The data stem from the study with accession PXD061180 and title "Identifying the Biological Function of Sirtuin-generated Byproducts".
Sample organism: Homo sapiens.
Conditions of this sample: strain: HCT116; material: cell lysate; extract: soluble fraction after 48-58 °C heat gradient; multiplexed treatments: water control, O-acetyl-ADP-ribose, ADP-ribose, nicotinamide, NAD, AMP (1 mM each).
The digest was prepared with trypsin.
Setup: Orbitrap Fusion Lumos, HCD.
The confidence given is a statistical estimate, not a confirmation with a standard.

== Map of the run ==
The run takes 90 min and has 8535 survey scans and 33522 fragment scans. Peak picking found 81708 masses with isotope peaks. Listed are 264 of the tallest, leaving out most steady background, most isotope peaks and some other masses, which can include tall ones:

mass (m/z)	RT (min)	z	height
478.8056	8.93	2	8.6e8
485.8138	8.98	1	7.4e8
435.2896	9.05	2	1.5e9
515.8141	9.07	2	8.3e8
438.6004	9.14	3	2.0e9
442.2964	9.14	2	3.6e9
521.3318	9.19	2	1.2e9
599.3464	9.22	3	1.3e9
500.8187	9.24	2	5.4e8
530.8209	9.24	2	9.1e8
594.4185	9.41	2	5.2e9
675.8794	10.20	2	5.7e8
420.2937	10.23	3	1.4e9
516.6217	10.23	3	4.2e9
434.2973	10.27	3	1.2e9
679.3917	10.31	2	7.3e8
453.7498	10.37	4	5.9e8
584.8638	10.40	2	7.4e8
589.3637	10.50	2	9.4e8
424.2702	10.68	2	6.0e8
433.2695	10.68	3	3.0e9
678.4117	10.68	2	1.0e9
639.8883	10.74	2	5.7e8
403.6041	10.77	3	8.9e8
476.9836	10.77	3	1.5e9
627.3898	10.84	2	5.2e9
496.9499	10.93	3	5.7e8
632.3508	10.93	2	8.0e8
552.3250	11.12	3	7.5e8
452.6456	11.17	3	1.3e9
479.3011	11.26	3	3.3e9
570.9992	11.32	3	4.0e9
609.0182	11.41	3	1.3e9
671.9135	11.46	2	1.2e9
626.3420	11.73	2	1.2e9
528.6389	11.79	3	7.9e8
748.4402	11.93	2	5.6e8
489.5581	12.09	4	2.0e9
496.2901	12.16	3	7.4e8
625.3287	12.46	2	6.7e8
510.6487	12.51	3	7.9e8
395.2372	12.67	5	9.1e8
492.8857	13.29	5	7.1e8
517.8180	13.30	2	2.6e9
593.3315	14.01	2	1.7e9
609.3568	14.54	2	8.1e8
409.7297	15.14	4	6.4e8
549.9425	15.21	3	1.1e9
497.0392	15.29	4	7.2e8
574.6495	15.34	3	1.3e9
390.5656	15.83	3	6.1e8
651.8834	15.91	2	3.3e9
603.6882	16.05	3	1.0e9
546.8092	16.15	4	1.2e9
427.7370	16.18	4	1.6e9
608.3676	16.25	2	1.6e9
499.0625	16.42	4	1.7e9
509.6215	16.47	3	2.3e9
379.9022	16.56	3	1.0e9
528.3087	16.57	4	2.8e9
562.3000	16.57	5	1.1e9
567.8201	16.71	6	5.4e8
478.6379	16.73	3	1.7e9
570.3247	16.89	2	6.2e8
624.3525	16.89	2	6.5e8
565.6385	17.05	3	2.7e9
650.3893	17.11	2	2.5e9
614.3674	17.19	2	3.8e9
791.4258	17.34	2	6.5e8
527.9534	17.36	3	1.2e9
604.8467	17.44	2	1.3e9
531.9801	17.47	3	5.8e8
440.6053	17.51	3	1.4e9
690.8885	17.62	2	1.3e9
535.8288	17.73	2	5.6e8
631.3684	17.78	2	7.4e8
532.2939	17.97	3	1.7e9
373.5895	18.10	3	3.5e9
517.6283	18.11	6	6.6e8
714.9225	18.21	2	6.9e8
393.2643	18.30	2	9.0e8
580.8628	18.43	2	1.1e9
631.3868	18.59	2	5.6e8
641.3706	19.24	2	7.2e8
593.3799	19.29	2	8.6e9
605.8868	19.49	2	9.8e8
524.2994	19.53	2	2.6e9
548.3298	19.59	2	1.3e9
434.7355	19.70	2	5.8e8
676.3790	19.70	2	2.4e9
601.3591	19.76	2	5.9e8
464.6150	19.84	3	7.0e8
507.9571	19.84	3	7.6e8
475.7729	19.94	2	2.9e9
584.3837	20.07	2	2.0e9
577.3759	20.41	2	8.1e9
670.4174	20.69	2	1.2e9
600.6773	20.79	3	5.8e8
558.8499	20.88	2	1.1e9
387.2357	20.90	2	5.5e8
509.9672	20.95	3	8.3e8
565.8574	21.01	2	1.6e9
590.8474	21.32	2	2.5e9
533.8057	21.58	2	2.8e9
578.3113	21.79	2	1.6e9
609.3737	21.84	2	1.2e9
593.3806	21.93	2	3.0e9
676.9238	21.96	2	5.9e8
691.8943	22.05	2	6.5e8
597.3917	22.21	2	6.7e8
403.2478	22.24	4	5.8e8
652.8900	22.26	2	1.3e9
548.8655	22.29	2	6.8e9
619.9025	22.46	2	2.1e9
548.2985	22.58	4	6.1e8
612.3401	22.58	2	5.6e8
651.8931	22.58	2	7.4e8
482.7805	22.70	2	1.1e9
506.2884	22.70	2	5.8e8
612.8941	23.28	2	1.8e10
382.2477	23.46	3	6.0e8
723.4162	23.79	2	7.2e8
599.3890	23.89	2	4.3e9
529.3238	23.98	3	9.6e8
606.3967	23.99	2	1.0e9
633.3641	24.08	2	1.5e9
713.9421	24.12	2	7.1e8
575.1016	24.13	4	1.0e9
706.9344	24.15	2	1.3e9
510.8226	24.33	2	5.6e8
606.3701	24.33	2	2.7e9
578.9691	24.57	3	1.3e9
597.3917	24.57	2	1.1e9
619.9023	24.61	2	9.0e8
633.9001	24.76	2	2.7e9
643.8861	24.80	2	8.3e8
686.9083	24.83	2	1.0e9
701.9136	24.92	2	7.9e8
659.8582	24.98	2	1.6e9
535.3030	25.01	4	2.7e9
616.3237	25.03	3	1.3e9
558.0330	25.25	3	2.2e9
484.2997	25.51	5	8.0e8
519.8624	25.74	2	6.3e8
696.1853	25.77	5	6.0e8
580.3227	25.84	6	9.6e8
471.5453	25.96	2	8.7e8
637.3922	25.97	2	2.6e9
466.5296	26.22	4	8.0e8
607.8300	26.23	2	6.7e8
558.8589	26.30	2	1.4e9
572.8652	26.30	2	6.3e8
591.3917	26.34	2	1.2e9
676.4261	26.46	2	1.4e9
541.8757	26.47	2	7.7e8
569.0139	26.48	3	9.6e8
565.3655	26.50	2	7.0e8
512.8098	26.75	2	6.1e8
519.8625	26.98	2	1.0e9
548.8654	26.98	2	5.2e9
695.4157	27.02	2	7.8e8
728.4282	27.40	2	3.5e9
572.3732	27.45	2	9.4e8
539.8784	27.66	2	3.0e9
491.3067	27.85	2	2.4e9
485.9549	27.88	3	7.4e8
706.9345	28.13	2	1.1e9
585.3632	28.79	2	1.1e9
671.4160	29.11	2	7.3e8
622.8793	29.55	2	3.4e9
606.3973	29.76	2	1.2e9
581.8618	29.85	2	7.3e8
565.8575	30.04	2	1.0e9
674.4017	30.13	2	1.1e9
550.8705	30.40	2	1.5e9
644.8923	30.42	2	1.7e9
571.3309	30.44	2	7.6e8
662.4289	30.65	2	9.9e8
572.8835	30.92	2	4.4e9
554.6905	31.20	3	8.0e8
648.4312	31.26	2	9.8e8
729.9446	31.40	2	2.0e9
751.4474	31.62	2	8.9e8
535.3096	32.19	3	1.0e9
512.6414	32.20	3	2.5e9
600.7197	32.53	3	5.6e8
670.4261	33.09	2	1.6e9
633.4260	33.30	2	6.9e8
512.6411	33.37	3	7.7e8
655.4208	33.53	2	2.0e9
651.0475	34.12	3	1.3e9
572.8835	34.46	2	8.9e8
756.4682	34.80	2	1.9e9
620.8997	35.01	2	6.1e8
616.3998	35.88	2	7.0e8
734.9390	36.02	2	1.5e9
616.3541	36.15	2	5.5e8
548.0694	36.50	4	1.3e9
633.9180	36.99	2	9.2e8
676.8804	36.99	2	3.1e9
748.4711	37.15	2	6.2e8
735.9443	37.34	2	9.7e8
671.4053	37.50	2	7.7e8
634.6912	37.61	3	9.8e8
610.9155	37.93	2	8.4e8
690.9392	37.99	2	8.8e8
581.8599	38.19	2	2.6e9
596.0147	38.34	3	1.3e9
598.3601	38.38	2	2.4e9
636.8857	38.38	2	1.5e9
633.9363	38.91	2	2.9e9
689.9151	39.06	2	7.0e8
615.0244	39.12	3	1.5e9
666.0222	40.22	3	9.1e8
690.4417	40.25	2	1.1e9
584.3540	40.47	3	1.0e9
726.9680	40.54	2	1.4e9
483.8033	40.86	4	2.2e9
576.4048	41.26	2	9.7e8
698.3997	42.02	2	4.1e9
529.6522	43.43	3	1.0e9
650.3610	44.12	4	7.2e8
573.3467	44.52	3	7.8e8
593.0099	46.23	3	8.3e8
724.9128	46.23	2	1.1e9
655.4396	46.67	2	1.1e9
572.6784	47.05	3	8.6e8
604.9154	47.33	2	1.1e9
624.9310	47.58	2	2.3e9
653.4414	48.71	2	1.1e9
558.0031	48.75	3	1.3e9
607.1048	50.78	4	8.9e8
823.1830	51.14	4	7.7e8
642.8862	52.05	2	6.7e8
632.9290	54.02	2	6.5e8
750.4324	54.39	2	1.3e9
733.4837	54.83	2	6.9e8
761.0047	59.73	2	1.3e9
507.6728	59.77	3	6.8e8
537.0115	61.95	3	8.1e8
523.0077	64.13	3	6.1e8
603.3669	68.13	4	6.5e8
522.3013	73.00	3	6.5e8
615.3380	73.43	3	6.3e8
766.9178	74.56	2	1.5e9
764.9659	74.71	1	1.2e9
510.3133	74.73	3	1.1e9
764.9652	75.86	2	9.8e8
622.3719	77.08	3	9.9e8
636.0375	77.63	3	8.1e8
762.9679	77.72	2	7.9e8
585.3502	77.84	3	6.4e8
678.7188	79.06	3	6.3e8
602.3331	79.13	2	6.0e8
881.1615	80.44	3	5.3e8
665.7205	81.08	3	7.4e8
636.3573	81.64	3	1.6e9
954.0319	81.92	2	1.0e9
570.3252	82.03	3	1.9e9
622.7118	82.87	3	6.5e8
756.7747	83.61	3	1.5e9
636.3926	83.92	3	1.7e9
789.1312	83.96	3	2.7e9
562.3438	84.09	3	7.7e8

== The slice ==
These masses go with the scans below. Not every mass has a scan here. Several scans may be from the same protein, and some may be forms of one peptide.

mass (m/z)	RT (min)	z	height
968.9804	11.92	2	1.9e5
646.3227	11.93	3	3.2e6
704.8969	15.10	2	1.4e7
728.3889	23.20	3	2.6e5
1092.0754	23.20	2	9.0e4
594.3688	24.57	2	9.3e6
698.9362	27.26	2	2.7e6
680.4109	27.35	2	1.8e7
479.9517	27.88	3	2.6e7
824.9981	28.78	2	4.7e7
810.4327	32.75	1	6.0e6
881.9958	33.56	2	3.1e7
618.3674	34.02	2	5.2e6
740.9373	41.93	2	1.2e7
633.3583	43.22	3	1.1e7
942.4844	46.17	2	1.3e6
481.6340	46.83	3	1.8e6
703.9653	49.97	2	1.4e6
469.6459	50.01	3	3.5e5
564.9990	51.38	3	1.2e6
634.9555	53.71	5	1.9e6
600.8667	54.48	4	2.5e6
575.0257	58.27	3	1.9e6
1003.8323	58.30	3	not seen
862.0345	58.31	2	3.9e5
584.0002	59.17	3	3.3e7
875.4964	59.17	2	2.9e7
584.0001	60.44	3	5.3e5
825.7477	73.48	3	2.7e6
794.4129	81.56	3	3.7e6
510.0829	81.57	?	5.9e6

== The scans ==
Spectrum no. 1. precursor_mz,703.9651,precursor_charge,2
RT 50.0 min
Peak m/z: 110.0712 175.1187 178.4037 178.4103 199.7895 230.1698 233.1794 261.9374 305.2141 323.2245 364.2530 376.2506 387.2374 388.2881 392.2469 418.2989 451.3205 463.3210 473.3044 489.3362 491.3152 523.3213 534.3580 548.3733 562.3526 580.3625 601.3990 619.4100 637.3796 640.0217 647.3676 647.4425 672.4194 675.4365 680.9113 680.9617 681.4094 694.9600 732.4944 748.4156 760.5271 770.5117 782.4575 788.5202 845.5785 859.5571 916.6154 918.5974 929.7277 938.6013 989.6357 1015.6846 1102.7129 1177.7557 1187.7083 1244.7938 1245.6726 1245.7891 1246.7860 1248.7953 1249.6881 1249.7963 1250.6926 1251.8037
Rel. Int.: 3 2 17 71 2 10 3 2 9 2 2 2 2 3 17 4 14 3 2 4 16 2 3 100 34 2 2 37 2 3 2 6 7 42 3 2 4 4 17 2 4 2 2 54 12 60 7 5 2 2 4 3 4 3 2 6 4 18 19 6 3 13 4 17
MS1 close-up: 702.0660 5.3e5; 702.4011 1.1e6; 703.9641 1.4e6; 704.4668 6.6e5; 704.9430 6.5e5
ID: (tmtpro)-SVALLAPK(tmtpro) (prob. 99%)
Protein: Biorientation of chromosomes in cell division protein 1-like 1 (BOD1L1, Q8NFC6)
Fragment ions: [(305.2141, "whole tag"), (364.2530, "a1"), (392.2469, "b1"), (451.3205, "y1"), (463.3210, "a2"), (473.3044, "b2-H2O"), (491.3152, "b2"), (534.3580, "a3"), (548.3733, "y2"), (562.3526, "b3"), (601.3990, "y3-H2O"), (619.4100, "y3"), (647.4425, "a4"), (675.4365, "b4"), (694.9600, "p-H2O++"), (732.4944, "y4"), (760.5271, "a5"), (770.5117, "b5-H2O"), (788.5202, "b5"), (845.5785, "y5"), (859.5571, "b6"), (916.6154, "y6"), (938.6013, "b7-H2O"), (1015.6846, "y7")]

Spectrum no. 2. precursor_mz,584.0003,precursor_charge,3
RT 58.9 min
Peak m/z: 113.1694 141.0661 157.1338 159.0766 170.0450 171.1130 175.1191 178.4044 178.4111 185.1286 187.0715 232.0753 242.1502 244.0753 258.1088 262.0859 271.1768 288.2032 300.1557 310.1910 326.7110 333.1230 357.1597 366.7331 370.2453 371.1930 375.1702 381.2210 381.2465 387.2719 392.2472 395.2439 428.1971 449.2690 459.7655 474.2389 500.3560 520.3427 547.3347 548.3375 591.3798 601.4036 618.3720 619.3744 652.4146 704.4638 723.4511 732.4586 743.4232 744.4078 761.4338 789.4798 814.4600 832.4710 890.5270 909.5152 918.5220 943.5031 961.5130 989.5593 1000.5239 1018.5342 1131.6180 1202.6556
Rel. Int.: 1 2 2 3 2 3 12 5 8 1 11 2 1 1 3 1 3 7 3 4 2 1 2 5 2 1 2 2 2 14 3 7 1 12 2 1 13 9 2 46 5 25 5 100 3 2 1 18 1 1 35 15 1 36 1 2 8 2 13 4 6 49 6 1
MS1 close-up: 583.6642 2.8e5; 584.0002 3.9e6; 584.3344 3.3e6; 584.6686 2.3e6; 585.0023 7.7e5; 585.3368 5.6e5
ID: (tmtpro)-SGVALGEAC(cam)TIVLR (prob. 99%)
Protein: T-complex protein 1 subunit beta (CCT2, P78371)
Fragment ions: [(157.1338, "int. AL-CO"), (159.0766, "int. GE-CO"), (171.1130, "int. VA"), (175.1191, "y1"), (185.1286, "int. AL"), (187.0715, "int. GE"), (232.0753, "int. AC(cam)"), (242.1502, "int. ALG"), (244.0753, "int. C(cam)T-H2O"), (258.1088, "int. GEA"), (262.0859, "int. C(cam)T"), (271.1768, "y2-NH3"), (288.2032, "y2"), (300.1557, "int. LGE"), (333.1230, "int. AC(cam)T"), (357.1597, "int. C(cam)TI-H2O"), (370.2453, "y3-NH3"), (371.1930, "int. ALGE"), (375.1702, "int. C(cam)TI"), (381.2210, "y6++"), (387.2719, "y3"), (392.2472, "b1"), (449.2690, "b2"), (474.2389, "int. C(cam)TIV"), (500.3560, "y4"), (520.3427, "a3"), (548.3375, "b3"), (591.3798, "a4"), (601.4036, "y5"), (619.3744, "b4"), (704.4638, "a5"), (732.4586, "b5"), (743.4232, "y6-H2O"), (744.4078, "y6-NH3"), (761.4338, "y6"), (789.4798, "b6"), (814.4600, "y7-H2O"), (832.4710, "y7"), (890.5270, "a7"), (918.5220, "b7"), (943.5031, "y8-H2O"), (961.5130, "y8"), (989.5593, "b8"), (1000.5239, "y9-H2O"), (1018.5342, "y9"), (1131.6180, "y10"), (1202.6556, "y11")]

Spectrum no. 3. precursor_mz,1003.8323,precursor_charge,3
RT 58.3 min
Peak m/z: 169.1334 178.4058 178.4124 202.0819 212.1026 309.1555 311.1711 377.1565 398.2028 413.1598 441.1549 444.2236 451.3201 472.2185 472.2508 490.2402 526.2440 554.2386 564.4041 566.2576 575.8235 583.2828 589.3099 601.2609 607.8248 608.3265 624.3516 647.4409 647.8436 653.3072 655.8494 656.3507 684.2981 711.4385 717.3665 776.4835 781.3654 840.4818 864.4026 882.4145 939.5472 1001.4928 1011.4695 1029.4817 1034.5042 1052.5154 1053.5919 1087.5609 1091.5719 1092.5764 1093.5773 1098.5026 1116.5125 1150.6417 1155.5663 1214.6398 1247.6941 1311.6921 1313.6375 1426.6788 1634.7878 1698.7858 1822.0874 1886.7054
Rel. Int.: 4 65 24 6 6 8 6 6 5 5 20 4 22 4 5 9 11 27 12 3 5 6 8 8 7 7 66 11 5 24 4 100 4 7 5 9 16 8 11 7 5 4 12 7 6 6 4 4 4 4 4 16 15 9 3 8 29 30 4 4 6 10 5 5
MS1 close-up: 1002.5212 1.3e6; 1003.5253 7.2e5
ID: (ac)-M(ox)NHIVQTFSPVNSGQPPNYEM(ox)LK(tmtpro) (prob. 99%)
Protein: Interferon-induced transmembrane protein 2 (IFITM2, Q01629)
Fragment ions: [(202.0819, "int. NS"), (212.1026, "int. PN"), (309.1555, "int. PPN"), (311.1711, "int. PVN"), (377.1565, "b3-CH4SO"), (398.2028, "int. SPVN"), (413.1598, "a3"), (441.1549, "b3"), (451.3201, "y1"), (472.2185, "int. PPNY"), (490.2402, "b4-CH4SO"), (526.2440, "a4"), (554.2386, "b4"), (564.4041, "y2"), (575.8235, "y7-CH4SO++"), (583.2828, "int. PVNSGQ"), (589.3099, "b5-CH4SO"), (601.2609, "int. PPNYE"), (607.8248, "y7++"), (608.3265, "y7++ M+1"), (624.3516, "y8-CH4SO++"), (647.4409, "y3-CH4SO"), (653.3072, "b5"), (656.3507, "y8++"), (711.4385, "y3"), (717.3665, "b6-CH4SO"), (776.4835, "y4-CH4SO"), (781.3654, "b6"), (840.4818, "y4"), (864.4026, "b7-H2O"), (882.4145, "b7"), (939.5472, "y5-CH4SO"), (1001.4928, "a8"), (1011.4695, "b8-H2O"), (1029.4817, "b8"), (1052.5154, "b9-CH4SO"), (1053.5919, "y6-CH4SO"), (1098.5026, "b9-H2O"), (1116.5125, "b9"), (1150.6417, "y7-CH4SO"), (1214.6398, "y7"), (1247.6941, "y8-CH4SO"), (1311.6921, "y8"), (1426.6788, "b12"), (1634.7878, "b15-CH4SO"), (1698.7858, "b15")]

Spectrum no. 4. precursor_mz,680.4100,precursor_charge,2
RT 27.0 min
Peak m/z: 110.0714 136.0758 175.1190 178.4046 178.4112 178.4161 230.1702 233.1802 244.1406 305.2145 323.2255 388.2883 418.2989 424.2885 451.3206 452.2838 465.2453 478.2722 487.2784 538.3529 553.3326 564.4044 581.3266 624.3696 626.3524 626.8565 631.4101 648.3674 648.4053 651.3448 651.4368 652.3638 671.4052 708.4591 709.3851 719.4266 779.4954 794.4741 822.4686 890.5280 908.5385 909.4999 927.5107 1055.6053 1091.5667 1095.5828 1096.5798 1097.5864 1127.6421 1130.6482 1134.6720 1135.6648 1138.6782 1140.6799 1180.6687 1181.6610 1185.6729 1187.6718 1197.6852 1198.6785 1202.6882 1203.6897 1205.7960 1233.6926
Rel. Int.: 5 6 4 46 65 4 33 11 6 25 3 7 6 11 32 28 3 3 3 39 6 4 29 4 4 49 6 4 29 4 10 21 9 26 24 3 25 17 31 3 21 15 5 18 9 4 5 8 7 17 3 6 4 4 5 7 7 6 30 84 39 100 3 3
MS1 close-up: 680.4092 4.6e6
ID: (tmtpro)-FEAGISK(tmtpro) (prob. 99%)
Protein: Elongation factor 1-alpha 1 (EEF1A1, P68104) (or a close relative)
Fragment ions: [(305.2145, "whole tag"), (424.2885, "a1"), (451.3206, "y1"), (452.2838, "b1"), (538.3529, "y2"), (553.3326, "a2"), (581.3266, "b2"), (624.3696, "a3"), (651.4368, "y3"), (652.3638, "b3"), (671.4052, "p-H2O++"), (708.4591, "y4"), (709.3851, "b4"), (779.4954, "y5"), (794.4741, "a5"), (822.4686, "b5"), (890.5280, "y6-H2O"), (908.5385, "y6"), (909.4999, "b6")]

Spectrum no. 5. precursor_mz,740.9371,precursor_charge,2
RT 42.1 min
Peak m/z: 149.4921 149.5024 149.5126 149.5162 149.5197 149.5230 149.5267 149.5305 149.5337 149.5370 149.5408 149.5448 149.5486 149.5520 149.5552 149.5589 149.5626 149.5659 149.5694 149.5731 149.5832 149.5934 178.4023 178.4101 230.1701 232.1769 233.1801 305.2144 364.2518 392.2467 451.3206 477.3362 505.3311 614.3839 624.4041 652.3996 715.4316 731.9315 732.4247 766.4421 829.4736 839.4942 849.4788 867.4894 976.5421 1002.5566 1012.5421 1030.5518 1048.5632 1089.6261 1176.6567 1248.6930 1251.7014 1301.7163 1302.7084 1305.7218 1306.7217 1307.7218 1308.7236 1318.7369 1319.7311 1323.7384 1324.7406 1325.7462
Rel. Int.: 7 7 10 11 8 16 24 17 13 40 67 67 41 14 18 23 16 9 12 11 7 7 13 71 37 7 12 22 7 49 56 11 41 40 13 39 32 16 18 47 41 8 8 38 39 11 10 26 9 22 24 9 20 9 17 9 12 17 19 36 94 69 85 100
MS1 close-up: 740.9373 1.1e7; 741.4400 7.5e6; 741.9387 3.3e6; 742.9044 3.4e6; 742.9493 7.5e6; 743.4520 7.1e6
ID: (tmtpro)-SLFNTYK(tmtpro) (prob. 99%)
Protein: Protein PRRC2C (PRRC2C, Q9Y520)
Fragment ions: [(305.2144, "whole tag"), (364.2518, "a1"), (392.2467, "b1"), (451.3206, "y1"), (477.3362, "a2"), (505.3311, "b2"), (614.3839, "y2"), (624.4041, "a3"), (652.3996, "b3"), (715.4316, "y3"), (731.9315, "p-H2O++"), (732.4247, "p-NH3++"), (766.4421, "b4"), (829.4736, "y4"), (839.4942, "a5"), (849.4788, "b5-H2O"), (867.4894, "b5"), (976.5421, "y5"), (1002.5566, "a6"), (1012.5421, "b6-H2O"), (1030.5518, "b6"), (1089.6261, "y6")]

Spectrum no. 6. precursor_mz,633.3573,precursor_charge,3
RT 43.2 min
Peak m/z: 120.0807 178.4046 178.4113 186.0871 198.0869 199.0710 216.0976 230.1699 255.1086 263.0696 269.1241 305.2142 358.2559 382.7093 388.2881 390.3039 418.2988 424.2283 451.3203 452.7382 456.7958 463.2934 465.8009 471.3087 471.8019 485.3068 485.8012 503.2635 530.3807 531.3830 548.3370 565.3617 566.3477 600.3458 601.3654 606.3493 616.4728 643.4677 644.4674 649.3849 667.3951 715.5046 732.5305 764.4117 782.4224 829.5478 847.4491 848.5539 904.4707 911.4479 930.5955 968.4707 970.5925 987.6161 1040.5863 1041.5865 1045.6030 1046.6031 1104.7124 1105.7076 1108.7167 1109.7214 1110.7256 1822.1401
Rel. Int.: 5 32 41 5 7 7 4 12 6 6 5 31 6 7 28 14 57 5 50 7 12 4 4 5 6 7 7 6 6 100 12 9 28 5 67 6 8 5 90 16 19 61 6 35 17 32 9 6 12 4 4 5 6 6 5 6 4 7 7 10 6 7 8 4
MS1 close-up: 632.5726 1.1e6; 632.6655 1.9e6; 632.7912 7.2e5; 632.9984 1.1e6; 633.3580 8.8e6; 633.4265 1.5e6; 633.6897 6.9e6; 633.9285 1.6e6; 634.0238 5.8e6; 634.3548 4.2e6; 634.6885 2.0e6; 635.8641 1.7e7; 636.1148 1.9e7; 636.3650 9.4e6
ID: (tmtpro)-ILIANTGM(ox)D(-h2o)TDK(tmtpro) (prob. 75%); or (tmtpro)-ILIANTGM(ox)DT(-h2o)DK(tmtpro) (prob. 10%)
The doubt is over which residue is modified.
Protein: T-complex protein 1 subunit beta (CCT2, P78371)
Fragment ions (best match): [(186.0871, "int. AN"), (198.0869, "int. NT-H2O"), (199.0710, "int. D(-h2o)T"), (216.0976, "int. NT"), (305.2142, "whole tag"), (382.7093, "y4++"), (390.3039, "a1"), (418.2988, "b1"), (451.3203, "y1"), (531.3830, "b2"), (548.3370, "y2-H2O"), (566.3477, "y2"), (616.4728, "a3"), (644.4674, "b3"), (649.3849, "y3-H2O"), (667.3951, "y3"), (715.5046, "b4"), (764.4117, "y4"), (829.5478, "b5"), (847.4491, "y5-CH4SO"), (904.4707, "y6-CH4SO"), (911.4479, "y5"), (930.5955, "b6"), (968.4707, "y6"), (970.5925, "b7-NH3"), (987.6161, "b7")]

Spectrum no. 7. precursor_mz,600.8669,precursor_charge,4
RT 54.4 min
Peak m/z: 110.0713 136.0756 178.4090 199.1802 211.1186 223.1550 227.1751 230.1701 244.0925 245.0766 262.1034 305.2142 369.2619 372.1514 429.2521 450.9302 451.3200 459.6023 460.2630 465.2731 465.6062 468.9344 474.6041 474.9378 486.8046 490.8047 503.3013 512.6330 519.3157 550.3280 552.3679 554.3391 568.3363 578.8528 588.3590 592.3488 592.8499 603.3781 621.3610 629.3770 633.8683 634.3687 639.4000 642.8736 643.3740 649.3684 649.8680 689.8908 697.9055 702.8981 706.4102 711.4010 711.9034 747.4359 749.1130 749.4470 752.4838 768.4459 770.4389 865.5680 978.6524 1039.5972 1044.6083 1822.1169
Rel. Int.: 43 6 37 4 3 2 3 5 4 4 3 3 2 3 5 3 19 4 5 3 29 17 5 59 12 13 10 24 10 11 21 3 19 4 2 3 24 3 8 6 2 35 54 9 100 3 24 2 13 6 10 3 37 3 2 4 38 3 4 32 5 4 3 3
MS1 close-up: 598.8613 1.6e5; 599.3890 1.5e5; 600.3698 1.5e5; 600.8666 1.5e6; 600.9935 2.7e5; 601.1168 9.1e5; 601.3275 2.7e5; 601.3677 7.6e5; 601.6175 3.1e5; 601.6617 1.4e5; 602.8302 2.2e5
ID: (tmtpro)-K(tmtpro)QDGFTHILLSTK(tmtpro) (prob. 99%)
Protein: Chromodomain Y-like protein (CDYL, Q9Y232)
Fragment ions: [(110.0713, "imm. H"), (199.1802, "int. IL-CO"), (227.1751, "int. IL"), (244.0925, "int. QD"), (305.2142, "whole tag"), (369.2619, "b1++"), (451.3200, "y1"), (474.9378, "b7+++"), (490.8047, "b3++"), (512.6330, "b8+++"), (519.3157, "b4++"), (550.3280, "b9+++"), (552.3679, "y2"), (592.8499, "b5++"), (634.3687, "b6-H2O++"), (639.4000, "y3"), (643.3740, "b6++"), (702.8981, "b7-H2O++"), (711.9034, "b7++"), (752.4838, "y4"), (768.4459, "b8++"), (865.5680, "b2"), (978.6524, "y6")]

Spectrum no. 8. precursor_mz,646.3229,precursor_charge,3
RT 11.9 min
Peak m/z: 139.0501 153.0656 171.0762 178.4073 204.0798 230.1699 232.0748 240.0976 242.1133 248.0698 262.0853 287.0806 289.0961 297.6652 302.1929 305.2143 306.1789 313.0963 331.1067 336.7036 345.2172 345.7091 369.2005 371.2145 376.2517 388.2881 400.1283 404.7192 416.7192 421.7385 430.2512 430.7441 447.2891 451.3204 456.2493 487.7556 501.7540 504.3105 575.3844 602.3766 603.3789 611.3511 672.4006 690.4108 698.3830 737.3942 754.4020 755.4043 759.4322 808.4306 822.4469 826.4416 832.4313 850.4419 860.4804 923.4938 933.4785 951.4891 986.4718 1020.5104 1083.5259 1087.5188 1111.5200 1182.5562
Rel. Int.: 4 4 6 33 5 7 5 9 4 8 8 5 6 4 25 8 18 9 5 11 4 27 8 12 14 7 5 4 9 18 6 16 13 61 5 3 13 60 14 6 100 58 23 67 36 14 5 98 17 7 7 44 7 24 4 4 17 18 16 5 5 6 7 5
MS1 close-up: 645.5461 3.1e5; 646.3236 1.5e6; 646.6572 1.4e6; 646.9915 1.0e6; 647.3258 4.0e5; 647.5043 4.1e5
ID: (tmtpro)-AAGVSC(cam)TC(cam)AGSC(cam)K(tmtpro) (prob. 99%)
Protein: Metallothionein-1F (MT1F, P04733)
Fragment ions: [(204.0798, "int. C(cam)A-CO"), (232.0748, "int. C(cam)A"), (248.0698, "int. SC(cam)"), (262.0853, "int. C(cam)T"), (289.0961, "int. C(cam)AG"), (297.6652, "y2-NH3++"), (305.2143, "whole tag"), (306.1789, "y2++"), (369.2005, "y4-H2O++"), (376.2517, "b1"), (404.7192, "y5-H2O++"), (447.2891, "b2"), (451.3204, "y1"), (504.3105, "b3"), (575.3844, "a4"), (603.3789, "b4"), (611.3511, "y2"), (672.4006, "b5-H2O"), (690.4108, "b5"), (698.3830, "y3"), (737.3942, "y4-H2O"), (755.4043, "y4"), (808.4306, "y5-H2O"), (822.4469, "a6"), (826.4416, "y5"), (832.4313, "b6-H2O"), (850.4419, "b6"), (923.4938, "a7"), (933.4785, "b7-H2O"), (951.4891, "b7"), (986.4718, "y6"), (1083.5259, "a8"), (1087.5188, "y7"), (1111.5200, "b8"), (1182.5562, "b9")]

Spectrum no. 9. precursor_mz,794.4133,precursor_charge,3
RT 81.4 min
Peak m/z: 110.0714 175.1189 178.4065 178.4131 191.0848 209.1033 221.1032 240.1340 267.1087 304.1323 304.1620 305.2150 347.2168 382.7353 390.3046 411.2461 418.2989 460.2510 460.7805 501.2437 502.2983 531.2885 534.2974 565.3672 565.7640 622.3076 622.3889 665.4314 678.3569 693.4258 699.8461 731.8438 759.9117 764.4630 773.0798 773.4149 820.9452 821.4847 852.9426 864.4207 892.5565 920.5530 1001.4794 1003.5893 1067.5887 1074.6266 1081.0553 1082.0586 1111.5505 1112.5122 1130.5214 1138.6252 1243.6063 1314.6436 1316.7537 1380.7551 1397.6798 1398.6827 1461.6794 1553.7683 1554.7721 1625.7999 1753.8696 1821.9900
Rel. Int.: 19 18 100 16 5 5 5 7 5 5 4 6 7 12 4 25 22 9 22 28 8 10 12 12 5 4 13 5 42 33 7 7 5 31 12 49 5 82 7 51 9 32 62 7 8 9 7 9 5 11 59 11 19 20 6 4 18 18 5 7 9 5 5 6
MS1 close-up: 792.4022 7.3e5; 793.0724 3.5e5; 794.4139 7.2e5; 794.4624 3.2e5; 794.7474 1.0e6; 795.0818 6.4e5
ID: (tmtpro)-LFGAAGVM(ox)AIEHADFAGVER (prob. 99%)
Protein: T-complex protein 1 subunit beta (CCT2, P78371)
Fragment ions: [(110.0714, "imm. H"), (175.1189, "y1"), (209.1033, "int. HA"), (267.1087, "int. EH"), (304.1323, "int. GVM(ox)"), (304.1620, "y2"), (305.2150, "whole tag"), (390.3046, "a1"), (418.2989, "b1"), (460.2510, "y4"), (501.2437, "y9++"), (531.2885, "y5"), (565.3672, "b2"), (565.7640, "y10++"), (622.3076, "y11++"), (622.3889, "b3"), (665.4314, "a4"), (678.3569, "y6"), (693.4258, "b4"), (764.4630, "b5"), (773.0798, "p-CH4SO+++"), (821.4847, "b6"), (864.4207, "y8"), (892.5565, "a7"), (920.5530, "b7"), (1001.4794, "y9"), (1003.5893, "b8-CH4SO"), (1067.5887, "b8"), (1074.6266, "b9-CH4SO"), (1112.5122, "y10-H2O"), (1130.5214, "y10"), (1138.6252, "b9"), (1243.6063, "y11"), (1314.6436, "y12"), (1316.7537, "b11-CH4SO"), (1380.7551, "b11"), (1397.6798, "y13-CH4SO"), (1398.6827, "y13-CH4SO M+1"), (1461.6794, "y13"), (1553.7683, "y15-CH4SO"), (1554.7721, "y15-CH4SO M+1")]

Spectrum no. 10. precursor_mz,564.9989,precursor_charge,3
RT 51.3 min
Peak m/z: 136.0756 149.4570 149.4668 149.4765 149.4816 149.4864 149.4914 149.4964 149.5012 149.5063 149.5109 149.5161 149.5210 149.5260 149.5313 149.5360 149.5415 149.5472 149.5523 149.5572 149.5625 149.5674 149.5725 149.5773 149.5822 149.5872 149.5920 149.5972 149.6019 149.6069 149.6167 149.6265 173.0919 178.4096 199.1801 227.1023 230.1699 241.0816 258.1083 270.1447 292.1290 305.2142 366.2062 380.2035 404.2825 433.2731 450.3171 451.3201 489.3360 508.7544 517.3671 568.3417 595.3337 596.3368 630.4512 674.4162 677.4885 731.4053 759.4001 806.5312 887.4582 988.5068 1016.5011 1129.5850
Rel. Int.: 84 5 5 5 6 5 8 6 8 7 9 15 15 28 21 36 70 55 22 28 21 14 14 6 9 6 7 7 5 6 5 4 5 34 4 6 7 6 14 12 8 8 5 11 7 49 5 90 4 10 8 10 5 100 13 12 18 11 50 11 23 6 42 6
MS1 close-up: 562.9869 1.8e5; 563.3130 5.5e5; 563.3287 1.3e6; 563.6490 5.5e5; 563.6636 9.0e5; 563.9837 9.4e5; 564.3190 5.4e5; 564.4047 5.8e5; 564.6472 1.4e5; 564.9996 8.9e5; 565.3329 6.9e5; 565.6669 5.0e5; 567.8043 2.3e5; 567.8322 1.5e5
ID: (tmtpro)-QYYQELLK(tmtpro) (prob. 99%)
Protein: Dystonin (DST, Q03001)
Fragment ions: [(136.0756, "imm. Y"), (258.1083, "int. QE"), (292.1290, "int. YQ"), (305.2142, "whole tag"), (433.2731, "b1"), (451.3201, "y1"), (568.3417, "a2"), (596.3368, "b2"), (677.4885, "y3"), (731.4053, "a3"), (759.4001, "b3"), (806.5312, "y4"), (887.4582, "b4"), (988.5068, "a5"), (1016.5011, "b5"), (1129.5850, "b6")]

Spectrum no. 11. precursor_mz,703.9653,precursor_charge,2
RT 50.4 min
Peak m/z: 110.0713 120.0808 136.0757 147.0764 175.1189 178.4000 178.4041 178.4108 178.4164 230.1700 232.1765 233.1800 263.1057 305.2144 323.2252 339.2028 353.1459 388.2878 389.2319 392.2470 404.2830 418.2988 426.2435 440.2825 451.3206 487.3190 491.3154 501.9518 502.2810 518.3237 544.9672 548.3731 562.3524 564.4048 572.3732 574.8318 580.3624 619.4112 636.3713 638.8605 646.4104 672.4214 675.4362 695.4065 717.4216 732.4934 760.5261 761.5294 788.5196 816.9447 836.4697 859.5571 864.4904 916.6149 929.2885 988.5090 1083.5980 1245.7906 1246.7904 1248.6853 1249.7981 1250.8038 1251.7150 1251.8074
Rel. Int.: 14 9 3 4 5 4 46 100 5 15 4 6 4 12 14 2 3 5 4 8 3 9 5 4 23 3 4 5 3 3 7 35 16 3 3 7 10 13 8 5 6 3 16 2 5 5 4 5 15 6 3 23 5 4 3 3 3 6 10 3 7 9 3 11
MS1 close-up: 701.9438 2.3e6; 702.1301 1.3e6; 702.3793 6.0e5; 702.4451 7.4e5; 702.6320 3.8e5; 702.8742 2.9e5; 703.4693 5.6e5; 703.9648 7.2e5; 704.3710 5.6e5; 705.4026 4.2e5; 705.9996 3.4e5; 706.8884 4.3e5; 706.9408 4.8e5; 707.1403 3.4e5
The same precursor as scan 1 and at about the same time. Recurring here: that scan's b4, b5, b6, y1, y2, y3, y4 and y6.
ID: (tmtpro)-SVALLAPK(tmtpro) (prob. 99%)
Protein: Biorientation of chromosomes in cell division protein 1-like 1 (BOD1L1, Q8NFC6)
Fragment ions: [(305.2144, "whole tag"), (392.2470, "b1"), (451.3206, "y1"), (491.3154, "b2"), (548.3731, "y2"), (562.3524, "b3"), (619.4112, "y3"), (675.4362, "b4"), (732.4934, "y4"), (760.5261, "a5"), (788.5196, "b5"), (859.5571, "b6"), (916.6149, "y6")]

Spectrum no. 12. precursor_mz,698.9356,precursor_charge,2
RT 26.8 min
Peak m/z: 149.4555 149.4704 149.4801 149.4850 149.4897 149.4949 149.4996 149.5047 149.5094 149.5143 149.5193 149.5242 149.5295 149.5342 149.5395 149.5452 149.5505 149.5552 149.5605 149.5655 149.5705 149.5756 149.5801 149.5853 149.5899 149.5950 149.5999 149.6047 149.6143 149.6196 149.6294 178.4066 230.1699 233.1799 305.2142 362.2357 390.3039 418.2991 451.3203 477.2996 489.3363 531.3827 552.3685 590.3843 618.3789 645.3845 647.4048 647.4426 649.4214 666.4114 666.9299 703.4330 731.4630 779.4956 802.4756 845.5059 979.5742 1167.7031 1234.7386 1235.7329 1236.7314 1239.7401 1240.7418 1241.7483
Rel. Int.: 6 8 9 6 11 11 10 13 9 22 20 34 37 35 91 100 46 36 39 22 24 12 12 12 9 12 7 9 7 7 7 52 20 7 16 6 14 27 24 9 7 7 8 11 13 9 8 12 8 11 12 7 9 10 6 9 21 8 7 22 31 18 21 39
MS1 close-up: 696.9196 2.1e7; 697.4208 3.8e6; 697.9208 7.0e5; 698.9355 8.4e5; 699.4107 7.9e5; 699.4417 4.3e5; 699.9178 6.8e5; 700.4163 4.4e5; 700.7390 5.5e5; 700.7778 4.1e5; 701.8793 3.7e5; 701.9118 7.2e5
ID: (tmtpro)-IAELNTK(tmtpro) (prob. 90%)
Protein: Dystonin (DST, Q03001)
Fragment ions: [(305.2142, "whole tag"), (390.3039, "a1"), (418.2991, "b1"), (451.3203, "y1"), (489.3363, "b2"), (552.3685, "y2"), (590.3843, "a3"), (618.3789, "b3"), (666.4114, "y3"), (731.4630, "b4"), (779.4956, "y4"), (845.5059, "b5"), (979.5742, "y6")]

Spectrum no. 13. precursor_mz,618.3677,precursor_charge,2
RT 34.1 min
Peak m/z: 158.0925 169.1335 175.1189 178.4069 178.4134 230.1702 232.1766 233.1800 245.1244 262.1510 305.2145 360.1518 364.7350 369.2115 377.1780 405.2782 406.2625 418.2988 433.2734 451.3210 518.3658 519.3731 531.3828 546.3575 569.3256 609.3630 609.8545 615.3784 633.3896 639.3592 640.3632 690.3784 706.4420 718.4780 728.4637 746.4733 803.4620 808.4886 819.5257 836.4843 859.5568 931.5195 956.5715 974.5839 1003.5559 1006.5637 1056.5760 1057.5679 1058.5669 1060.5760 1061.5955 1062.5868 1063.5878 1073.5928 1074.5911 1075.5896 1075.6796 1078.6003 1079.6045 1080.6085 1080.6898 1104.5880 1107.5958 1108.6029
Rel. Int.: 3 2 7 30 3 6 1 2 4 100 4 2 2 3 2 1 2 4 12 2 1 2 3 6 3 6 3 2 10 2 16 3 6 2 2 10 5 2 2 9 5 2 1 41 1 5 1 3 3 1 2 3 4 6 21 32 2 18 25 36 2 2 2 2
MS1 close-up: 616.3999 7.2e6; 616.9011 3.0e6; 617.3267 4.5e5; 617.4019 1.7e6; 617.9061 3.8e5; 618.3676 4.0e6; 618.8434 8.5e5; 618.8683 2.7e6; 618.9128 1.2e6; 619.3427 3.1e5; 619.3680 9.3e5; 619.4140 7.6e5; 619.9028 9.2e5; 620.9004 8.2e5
ID: (tmtpro)-QLSLLDSR (prob. 99%)
Protein: Dystonin (DST, Q03001)
Fragment ions: [(158.0925, "y1-NH3"), (175.1189, "y1"), (245.1244, "y2-NH3"), (262.1510, "y2"), (305.2145, "whole tag"), (360.1518, "y3-NH3"), (377.1780, "y3"), (405.2782, "a1"), (433.2734, "b1"), (518.3658, "a2"), (546.3575, "b2"), (609.3630, "p-H2O++"), (609.8545, "p-NH3++"), (615.3784, "b3-H2O"), (633.3896, "b3"), (690.3784, "y6"), (718.4780, "a4"), (728.4637, "b4-H2O"), (746.4733, "b4"), (803.4620, "y7"), (859.5568, "b5"), (956.5715, "b6-H2O"), (974.5839, "b6")]

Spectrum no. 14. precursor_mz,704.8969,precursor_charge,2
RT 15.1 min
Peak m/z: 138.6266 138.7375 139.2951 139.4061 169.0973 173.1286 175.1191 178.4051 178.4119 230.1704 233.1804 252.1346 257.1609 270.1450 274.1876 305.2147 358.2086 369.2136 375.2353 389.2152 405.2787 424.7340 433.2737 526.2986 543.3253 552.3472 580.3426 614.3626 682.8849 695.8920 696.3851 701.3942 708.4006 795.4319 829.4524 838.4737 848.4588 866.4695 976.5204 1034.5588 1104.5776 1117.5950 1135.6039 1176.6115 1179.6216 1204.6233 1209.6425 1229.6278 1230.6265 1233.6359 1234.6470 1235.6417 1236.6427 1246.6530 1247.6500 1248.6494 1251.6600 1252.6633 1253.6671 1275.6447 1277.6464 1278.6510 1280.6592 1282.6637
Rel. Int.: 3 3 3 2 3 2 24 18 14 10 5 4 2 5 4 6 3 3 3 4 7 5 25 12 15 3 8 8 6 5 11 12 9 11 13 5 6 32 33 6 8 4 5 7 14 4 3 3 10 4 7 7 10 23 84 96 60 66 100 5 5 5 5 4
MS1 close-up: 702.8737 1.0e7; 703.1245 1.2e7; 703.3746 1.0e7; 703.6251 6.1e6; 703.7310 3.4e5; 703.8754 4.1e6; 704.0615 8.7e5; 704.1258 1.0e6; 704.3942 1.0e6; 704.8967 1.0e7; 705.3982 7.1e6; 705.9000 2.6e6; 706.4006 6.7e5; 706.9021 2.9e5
ID: (tmtpro)-QFQSAPATVR (prob. 99%)
Protein: Protein PRRC2C (PRRC2C, Q9Y520)
Fragment ions: [(175.1191, "y1"), (252.1346, "int. PAT-H2O"), (257.1609, "y2-NH3"), (270.1450, "int. PAT"), (274.1876, "y2"), (305.2147, "whole tag"), (358.2086, "y3-NH3"), (369.2136, "int. PATV"), (375.2353, "y3"), (405.2787, "a1"), (433.2737, "b1"), (526.2986, "y5-NH3"), (543.3253, "y5"), (552.3472, "a2"), (580.3426, "b2"), (614.3626, "y6"), (695.8920, "p-H2O++"), (696.3851, "p-NH3++"), (701.3942, "y7"), (708.4006, "b3"), (795.4319, "b4"), (829.4524, "y8"), (838.4737, "a5"), (848.4588, "b5-H2O"), (866.4695, "b5"), (976.5204, "y9"), (1034.5588, "b7"), (1117.5950, "b8-H2O"), (1135.6039, "b8")]

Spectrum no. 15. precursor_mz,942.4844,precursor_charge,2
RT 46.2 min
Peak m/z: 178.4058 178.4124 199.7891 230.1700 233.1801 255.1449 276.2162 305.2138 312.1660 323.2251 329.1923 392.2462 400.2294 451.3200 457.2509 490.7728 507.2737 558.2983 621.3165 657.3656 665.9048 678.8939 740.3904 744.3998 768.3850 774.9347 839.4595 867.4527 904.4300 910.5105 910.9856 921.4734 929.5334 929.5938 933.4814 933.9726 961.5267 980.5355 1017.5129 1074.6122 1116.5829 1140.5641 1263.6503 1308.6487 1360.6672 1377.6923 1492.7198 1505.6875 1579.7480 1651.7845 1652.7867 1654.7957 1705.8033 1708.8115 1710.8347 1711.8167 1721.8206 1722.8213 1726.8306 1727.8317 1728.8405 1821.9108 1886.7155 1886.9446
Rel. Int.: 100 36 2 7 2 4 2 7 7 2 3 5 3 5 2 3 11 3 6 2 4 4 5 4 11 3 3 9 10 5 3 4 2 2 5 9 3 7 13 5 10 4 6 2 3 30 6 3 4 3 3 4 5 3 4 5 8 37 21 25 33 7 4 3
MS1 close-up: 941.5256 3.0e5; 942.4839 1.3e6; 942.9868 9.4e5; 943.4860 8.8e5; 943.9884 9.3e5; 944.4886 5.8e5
ID: (tmtpro)-SDNFVIC(cam)SVTGAGPR (prob. 99%)
Protein: Biorientation of chromosomes in cell division protein 1-like 1 (BOD1L1, Q8NFC6)
Fragment ions: [(255.1449, "y2-NH3"), (305.2138, "whole tag"), (312.1660, "y3-NH3"), (329.1923, "y3"), (392.2462, "b1"), (400.2294, "y4"), (457.2509, "y5"), (507.2737, "b2"), (558.2983, "y6"), (621.3165, "b3"), (657.3656, "y7"), (740.3904, "a4"), (744.3998, "y8"), (768.3850, "b4"), (839.4595, "a5"), (867.4527, "b5"), (904.4300, "y9"), (933.4814, "p-H2O++"), (933.9726, "p-NH3++"), (980.5355, "b6"), (1017.5129, "y10"), (1116.5829, "y11"), (1140.5641, "b7"), (1263.6503, "y12"), (1308.6487, "b9-H2O"), (1360.6672, "y13-NH3"), (1377.6923, "y13"), (1492.7198, "y14")]

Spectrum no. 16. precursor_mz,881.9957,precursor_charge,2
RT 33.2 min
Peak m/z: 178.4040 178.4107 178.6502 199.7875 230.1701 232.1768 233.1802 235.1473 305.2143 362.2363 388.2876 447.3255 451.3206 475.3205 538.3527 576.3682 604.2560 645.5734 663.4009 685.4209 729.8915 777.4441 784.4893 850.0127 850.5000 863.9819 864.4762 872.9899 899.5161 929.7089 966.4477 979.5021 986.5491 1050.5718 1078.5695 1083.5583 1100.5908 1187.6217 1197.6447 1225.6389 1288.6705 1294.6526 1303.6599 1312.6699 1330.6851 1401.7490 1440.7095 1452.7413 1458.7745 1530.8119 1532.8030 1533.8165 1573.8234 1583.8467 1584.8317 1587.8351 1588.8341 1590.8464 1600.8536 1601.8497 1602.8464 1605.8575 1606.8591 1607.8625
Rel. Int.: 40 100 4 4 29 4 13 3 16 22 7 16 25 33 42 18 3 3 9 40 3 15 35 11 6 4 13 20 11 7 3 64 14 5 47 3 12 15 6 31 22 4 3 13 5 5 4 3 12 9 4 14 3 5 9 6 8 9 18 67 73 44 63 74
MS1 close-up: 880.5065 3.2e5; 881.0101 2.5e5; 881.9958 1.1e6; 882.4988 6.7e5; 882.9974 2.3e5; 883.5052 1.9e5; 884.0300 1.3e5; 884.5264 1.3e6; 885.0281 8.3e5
ID: (tmtpro)-GITSNSDVFSK(tmtpro) (prob. 99%)
Protein: Protein disulfide-isomerase (P4HB, P07237)
Fragment ions: [(305.2143, "whole tag"), (362.2363, "b1"), (447.3255, "a2"), (451.3206, "y1"), (475.3205, "b2"), (538.3527, "y2"), (576.3682, "b3"), (663.4009, "b4"), (685.4209, "y3"), (777.4441, "b5"), (784.4893, "y4"), (864.4762, "b6"), (872.9899, "p-H2O++"), (899.5161, "y5"), (979.5021, "b7"), (986.5491, "y6"), (1050.5718, "a8"), (1078.5695, "b8"), (1083.5583, "y7-NH3"), (1100.5908, "y7"), (1187.6217, "y8"), (1197.6447, "a9"), (1225.6389, "b9"), (1288.6705, "y9"), (1294.6526, "b10-H2O"), (1312.6699, "b10"), (1401.7490, "y10")]

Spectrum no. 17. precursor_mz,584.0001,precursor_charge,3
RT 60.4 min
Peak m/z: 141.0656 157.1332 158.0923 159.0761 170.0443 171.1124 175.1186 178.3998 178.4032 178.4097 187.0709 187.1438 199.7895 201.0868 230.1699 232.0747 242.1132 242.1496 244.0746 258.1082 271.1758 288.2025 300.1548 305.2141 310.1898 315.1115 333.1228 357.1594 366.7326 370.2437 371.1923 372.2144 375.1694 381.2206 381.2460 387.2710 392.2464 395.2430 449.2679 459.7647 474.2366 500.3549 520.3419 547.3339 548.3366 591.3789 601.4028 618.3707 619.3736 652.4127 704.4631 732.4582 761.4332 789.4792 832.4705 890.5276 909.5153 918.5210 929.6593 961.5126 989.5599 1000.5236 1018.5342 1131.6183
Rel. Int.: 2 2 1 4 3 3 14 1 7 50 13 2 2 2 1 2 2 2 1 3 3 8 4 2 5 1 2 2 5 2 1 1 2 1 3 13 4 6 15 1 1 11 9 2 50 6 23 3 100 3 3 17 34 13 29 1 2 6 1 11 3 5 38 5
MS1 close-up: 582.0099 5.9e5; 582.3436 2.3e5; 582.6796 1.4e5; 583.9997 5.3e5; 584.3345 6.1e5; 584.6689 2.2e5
The same precursor as scan 2, but 2 min later. Recurring here: scan 2's y4, y5, y6, y6++, y7, y8, y9 and y10.
ID: (tmtpro)-SGVALGEAC(cam)TIVLR (prob. 99%)
Protein: T-complex protein 1 subunit beta (CCT2, P78371)
Fragment ions: [(158.0923, "y1-NH3"), (159.0761, "int. GE-CO"), (171.1124, "int. VA"), (175.1186, "y1"), (187.0709, "int. GE"), (201.0868, "int. EA"), (232.0747, "int. AC(cam)"), (242.1496, "int. ALG"), (258.1082, "int. GEA"), (271.1758, "y2-NH3"), (288.2025, "y2"), (300.1548, "int. LGE"), (305.2141, "whole tag"), (315.1115, "int. AC(cam)T-H2O"), (333.1228, "int. AC(cam)T"), (357.1594, "int. C(cam)TI-H2O"), (370.2437, "y3-NH3"), (371.1923, "int. ALGE"), (372.2144, "y6-H2O++"), (375.1694, "int. C(cam)TI"), (381.2206, "y6++"), (387.2710, "y3"), (392.2464, "b1"), (449.2679, "b2"), (474.2366, "int. C(cam)TIV"), (500.3549, "y4"), (520.3419, "a3"), (548.3366, "b3"), (591.3789, "a4"), (601.4028, "y5"), (619.3736, "b4"), (704.4631, "a5"), (732.4582, "b5"), (761.4332, "y6"), (789.4792, "b6"), (832.4705, "y7"), (890.5276, "a7"), (918.5210, "b7"), (961.5126, "y8"), (989.5599, "b8"), (1000.5236, "y9-H2O"), (1018.5342, "y9"), (1131.6183, "y10")]

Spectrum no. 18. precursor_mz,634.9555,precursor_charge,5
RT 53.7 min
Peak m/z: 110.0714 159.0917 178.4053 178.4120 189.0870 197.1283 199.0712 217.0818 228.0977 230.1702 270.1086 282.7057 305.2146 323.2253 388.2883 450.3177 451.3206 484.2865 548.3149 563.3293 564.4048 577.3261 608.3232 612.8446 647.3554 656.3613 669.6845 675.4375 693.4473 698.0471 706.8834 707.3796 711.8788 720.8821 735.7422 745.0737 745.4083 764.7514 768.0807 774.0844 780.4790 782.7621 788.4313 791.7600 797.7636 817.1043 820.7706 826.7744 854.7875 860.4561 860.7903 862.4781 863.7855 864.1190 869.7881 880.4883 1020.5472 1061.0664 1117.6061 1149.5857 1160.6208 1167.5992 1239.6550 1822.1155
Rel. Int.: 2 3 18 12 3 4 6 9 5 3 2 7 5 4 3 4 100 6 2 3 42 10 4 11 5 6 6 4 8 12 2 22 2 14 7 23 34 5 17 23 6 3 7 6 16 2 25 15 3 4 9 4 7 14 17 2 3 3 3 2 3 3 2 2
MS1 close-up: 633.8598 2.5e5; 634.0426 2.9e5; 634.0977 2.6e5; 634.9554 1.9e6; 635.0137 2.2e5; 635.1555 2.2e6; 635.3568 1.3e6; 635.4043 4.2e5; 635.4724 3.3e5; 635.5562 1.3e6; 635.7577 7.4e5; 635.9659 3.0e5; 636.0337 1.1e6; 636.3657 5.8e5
ID: (tmtpro)-GR(me)GPPPSWASEPERPSILSASELK(tmtpro) (prob. 80%)
Protein: Protein PRRC2C (PRRC2C, Q9Y520), if the peptide is right
Fragment ions: [(159.0917, "imm. W"), (189.0870, "int. SE-CO"), (199.0712, "int. SE-H2O"), (217.0818, "int. SE"), (282.7057, "y2++"), (305.2146, "whole tag"), (451.3206, "y1"), (484.2865, "b7++"), (564.4048, "y2"), (577.3261, "b8++"), (608.3232, "b14+++"), (612.8446, "b9++"), (647.3554, "b10-H2O++"), (656.3613, "b10++"), (669.6845, "b16+++"), (675.4375, "y3-H2O"), (693.4473, "y3"), (707.3796, "b17+++"), (711.8788, "b11-H2O++"), (720.8821, "b11++"), (745.0737, "b18+++"), (745.4083, "b18+++ M+1"), (774.0844, "b19+++"), (780.4790, "y4"), (797.7636, "b20+++"), (826.7744, "b21+++"), (869.7881, "b22+++"), (1160.6208, "b19++"), (1239.6550, "b21++")]

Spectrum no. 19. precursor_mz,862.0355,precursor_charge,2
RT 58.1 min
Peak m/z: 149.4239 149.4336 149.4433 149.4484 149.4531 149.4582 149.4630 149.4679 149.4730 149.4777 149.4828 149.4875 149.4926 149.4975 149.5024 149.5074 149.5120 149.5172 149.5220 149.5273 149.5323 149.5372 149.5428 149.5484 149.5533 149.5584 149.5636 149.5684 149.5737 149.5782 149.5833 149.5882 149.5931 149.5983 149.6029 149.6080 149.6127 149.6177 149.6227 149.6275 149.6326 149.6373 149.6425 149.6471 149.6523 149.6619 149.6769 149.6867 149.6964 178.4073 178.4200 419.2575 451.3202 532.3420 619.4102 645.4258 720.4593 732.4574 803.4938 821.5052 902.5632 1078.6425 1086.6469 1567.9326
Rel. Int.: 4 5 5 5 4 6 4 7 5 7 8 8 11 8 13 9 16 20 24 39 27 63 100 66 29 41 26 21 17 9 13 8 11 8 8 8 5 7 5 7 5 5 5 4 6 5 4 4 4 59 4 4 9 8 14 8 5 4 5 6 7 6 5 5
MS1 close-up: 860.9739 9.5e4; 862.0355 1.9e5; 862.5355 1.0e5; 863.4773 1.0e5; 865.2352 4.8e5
ID: (tmtpro)-NLISAVTTPAK(tmtpro) (prob. 90%)
Protein: Dystonin (DST, Q03001)
Fragment ions: [(419.2575, "b1"), (451.3202, "y1"), (532.3420, "b2"), (619.4102, "y3"), (645.4258, "b3"), (720.4593, "y4"), (732.4574, "b4"), (803.4938, "b5"), (821.5052, "y5"), (902.5632, "b6"), (1078.6425, "y8"), (1086.6469, "b8-H2O")]

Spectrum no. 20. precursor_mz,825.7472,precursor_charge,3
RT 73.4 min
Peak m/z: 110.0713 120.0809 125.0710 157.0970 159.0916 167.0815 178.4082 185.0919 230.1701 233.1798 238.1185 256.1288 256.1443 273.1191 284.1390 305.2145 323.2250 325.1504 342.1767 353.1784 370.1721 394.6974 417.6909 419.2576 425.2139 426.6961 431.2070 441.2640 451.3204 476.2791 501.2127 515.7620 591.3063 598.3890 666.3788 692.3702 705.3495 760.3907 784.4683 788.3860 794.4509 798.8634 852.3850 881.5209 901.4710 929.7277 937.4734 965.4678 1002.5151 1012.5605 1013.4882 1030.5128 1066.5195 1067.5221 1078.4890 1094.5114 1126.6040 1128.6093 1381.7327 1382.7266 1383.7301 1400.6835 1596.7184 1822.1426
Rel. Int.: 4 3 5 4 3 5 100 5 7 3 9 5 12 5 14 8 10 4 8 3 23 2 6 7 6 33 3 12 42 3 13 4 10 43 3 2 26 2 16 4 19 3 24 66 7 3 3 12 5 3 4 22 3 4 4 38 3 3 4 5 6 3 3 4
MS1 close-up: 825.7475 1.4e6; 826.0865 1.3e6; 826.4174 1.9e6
ID: (tmtpro)-NGDNM(ox)LEPSANMPWFK(tmtpro) (prob. 99%)
Protein: Elongation factor 1-alpha 1 (EEF1A1, P68104) (or a close relative)
Fragment ions: [(120.0809, "imm. F"), (157.0970, "int. PS-CO"), (159.0916, "imm. W"), (167.0815, "int. PS-H2O"), (185.0919, "int. PS"), (238.1185, "int. PSA-H2O"), (256.1288, "int. PSA"), (256.1443, "int. PW-CO"), (273.1191, "int. SAN"), (284.1390, "int. PW"), (305.2145, "whole tag"), (370.1721, "int. PSAN"), (419.2576, "b1"), (431.2070, "int. PWF"), (441.2640, "y4++"), (451.3204, "y1"), (476.2791, "b2"), (501.2127, "int. PSANM"), (591.3063, "b3"), (598.3890, "y2"), (705.3495, "b4"), (784.4683, "y3"), (788.3860, "b5-CH4SO"), (852.3850, "b5"), (881.5209, "y4"), (901.4710, "b6-CH4SO"), (937.4734, "a6"), (965.4678, "b6"), (1012.5605, "y5"), (1030.5128, "b7-CH4SO"), (1066.5195, "a7"), (1094.5114, "b7"), (1126.6040, "y6"), (1381.7327, "y9"), (1382.7266, "y9 M+1"), (1383.7301, "y9 M+2")]

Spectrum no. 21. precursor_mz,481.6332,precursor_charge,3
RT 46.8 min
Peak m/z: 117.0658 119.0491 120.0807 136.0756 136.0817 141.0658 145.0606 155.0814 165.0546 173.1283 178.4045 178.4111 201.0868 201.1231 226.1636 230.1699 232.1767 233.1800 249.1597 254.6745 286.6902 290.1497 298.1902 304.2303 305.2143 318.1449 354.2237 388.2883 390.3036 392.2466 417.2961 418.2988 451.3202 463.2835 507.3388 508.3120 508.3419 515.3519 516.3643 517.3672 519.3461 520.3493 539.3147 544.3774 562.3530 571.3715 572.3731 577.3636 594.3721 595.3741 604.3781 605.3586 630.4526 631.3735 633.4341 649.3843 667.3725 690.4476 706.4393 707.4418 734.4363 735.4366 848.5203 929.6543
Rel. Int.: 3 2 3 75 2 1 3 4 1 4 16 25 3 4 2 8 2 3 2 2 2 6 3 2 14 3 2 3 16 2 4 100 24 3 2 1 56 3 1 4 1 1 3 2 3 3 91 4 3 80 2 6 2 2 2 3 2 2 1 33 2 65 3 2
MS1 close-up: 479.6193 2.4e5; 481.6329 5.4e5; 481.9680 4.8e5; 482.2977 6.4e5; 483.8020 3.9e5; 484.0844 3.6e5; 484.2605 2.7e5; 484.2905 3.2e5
ID: (tmtpro)-LPGYLSGK(tmtpro) (prob. 99%)
Protein: Dystonin (DST, Q03001)
Fragment ions: [(117.0658, "int. SG-CO"), (136.0756, "imm. Y"), (145.0606, "int. SG"), (155.0814, "int. PG"), (173.1283, "int. LS-CO"), (201.1231, "int. LS"), (226.1636, "y1++"), (254.6745, "y2++"), (298.1902, "y3++"), (305.2143, "whole tag"), (318.1449, "int. PGY"), (390.3036, "a1"), (418.2988, "b1"), (451.3202, "y1"), (508.3419, "y2"), (515.3519, "b2"), (544.3774, "a3"), (572.3731, "b3"), (577.3636, "y3-H2O"), (595.3741, "y3"), (690.4476, "y4-H2O"), (707.4418, "a4"), (735.4366, "b4"), (848.5203, "b5")]

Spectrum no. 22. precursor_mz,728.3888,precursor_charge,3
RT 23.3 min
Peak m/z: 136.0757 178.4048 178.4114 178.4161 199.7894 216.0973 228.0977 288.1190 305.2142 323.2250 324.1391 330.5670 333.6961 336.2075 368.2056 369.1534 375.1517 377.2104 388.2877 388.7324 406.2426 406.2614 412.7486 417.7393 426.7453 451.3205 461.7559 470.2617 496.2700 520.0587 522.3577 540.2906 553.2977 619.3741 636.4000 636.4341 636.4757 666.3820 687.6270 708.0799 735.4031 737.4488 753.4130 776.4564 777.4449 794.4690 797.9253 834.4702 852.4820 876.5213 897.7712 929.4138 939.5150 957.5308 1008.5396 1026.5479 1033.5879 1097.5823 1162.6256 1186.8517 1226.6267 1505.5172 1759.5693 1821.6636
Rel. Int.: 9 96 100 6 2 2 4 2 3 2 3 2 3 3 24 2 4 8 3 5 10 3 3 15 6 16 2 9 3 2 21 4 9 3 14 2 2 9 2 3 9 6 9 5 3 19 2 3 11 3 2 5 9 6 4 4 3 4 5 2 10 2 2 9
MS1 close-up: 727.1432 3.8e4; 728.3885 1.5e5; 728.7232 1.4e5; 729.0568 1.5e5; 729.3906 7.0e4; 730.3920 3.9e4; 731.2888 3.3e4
ID: (tmtpro)-TM(ox)ISVSSAEYGTNAK(tmtpro) (prob. 99%)
Protein: Protein PRRC2C (PRRC2C, Q9Y520)
Fragment ions: [(136.0757, "imm. Y"), (288.1190, "int. SAE"), (305.2142, "whole tag"), (375.1517, "int. SSAE"), (388.7324, "y5-H2O++"), (406.2614, "b1"), (451.3205, "y1"), (470.2617, "y6-H2O++"), (522.3577, "y2"), (553.2977, "b2"), (619.3741, "y3-NH3"), (636.4000, "y3"), (666.3820, "b3"), (735.4031, "b4-H2O"), (737.4488, "y4"), (753.4130, "b4"), (776.4564, "y5-H2O"), (777.4449, "y5-NH3"), (794.4690, "y5"), (834.4702, "b5-H2O"), (852.4820, "b5"), (939.5150, "b6"), (957.5308, "y6"), (1008.5396, "b7-H2O"), (1026.5479, "b7"), (1033.5879, "b8-CH4SO"), (1097.5823, "b8"), (1162.6256, "b9-CH4SO"), (1226.6267, "b9")]

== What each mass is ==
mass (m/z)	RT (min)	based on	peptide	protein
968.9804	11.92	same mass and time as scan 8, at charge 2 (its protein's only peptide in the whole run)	(tmtpro)-AAGVSC(cam)TC(cam)AGSC(cam)K(tmtpro)	MT1F (rests on one peptide)
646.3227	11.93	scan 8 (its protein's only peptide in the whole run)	(tmtpro)-AAGVSC(cam)TC(cam)AGSC(cam)K(tmtpro)	MT1F (rests on one peptide)
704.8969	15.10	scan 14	(tmtpro)-QFQSAPATVR	PRRC2C
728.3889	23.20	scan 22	(tmtpro)-TM(ox)ISVSSAEYGTNAK(tmtpro)	PRRC2C
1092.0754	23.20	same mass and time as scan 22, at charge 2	(tmtpro)-TM(ox)ISVSSAEYGTNAK(tmtpro)	PRRC2C
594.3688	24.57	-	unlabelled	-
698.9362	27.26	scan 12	(tmtpro)-IAELNTK(tmtpro)	DST
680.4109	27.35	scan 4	(tmtpro)-FEAGISK(tmtpro)	EEF1A1 (or a close relative)
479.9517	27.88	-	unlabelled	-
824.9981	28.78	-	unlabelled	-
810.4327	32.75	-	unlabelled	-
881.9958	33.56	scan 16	(tmtpro)-GITSNSDVFSK(tmtpro)	P4HB
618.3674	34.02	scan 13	(tmtpro)-QLSLLDSR	DST
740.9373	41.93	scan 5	(tmtpro)-SLFNTYK(tmtpro)	PRRC2C
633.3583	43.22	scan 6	(tmtpro)-ILIANTGM(ox)D(-h2o)TDK(tmtpro) (site uncertain)	CCT2
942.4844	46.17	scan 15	(tmtpro)-SDNFVIC(cam)SVTGAGPR	BOD1L1
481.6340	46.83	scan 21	(tmtpro)-LPGYLSGK(tmtpro)	DST
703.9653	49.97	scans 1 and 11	(tmtpro)-SVALLAPK(tmtpro)	BOD1L1
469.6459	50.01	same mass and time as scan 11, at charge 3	(tmtpro)-SVALLAPK(tmtpro)	BOD1L1
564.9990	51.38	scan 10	(tmtpro)-QYYQELLK(tmtpro)	DST
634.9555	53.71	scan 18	(tmtpro)-GR(me)GPPPSWASEPERPSILSASELK(tmtpro) (uncertain)	PRRC2C, if the peptide is right
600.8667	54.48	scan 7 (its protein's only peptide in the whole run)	(tmtpro)-K(tmtpro)QDGFTHILLSTK(tmtpro)	CDYL (rests on one peptide)
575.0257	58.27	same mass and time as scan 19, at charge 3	(tmtpro)-NLISAVTTPAK(tmtpro)	DST
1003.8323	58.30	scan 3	(ac)-M(ox)NHIVQTFSPVNSGQPPNYEM(ox)LK(tmtpro)	IFITM2
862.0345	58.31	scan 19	(tmtpro)-NLISAVTTPAK(tmtpro)	DST
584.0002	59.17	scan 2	(tmtpro)-SGVALGEAC(cam)TIVLR	CCT2
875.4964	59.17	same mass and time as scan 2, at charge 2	(tmtpro)-SGVALGEAC(cam)TIVLR	CCT2
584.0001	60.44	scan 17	(tmtpro)-SGVALGEAC(cam)TIVLR	CCT2
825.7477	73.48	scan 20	(tmtpro)-NGDNM(ox)LEPSANMPWFK(tmtpro)	EEF1A1 (or a close relative)
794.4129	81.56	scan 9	(tmtpro)-LFGAAGVM(ox)AIEHADFAGVER	CCT2
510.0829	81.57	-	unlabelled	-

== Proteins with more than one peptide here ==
- Scans 1, 11 and 15: 2 peptides of Biorientation of chromosomes in cell division protein 1-like 1 (BOD1L1, Q8NFC6). These scans cover residues 1736-1750 and 2591-2598 of its 3051 residues.
- Scans 2, 6, 9 and 17: 3 peptides of T-complex protein 1 subunit beta (CCT2, P78371). These scans cover residues 237-248, 303-322 and 363-376 of its 535 residues.
- Scans 4 and 20: 2 peptides of Elongation factor 1-alpha 1 (EEF1A1, P68104). These scans cover residues 123-129 and 197-212 of its 462 residues. Each could also come from a close relative.
- Scans 5, 14 and 22: 3 peptides of Protein PRRC2C (PRRC2C, Q9Y520). These scans cover residues 21-27, 2170-2184 and 2710-2719 of its 2896 residues. Scan 18 may belong here too.
- Scans 10, 12, 13, 19 and 21: 5 peptides of Dystonin (DST, Q03001). These scans cover residues 1046-1053, 4440-4450, 4505-4511, 5474-5481 and 7453-7460 of its 7570 residues.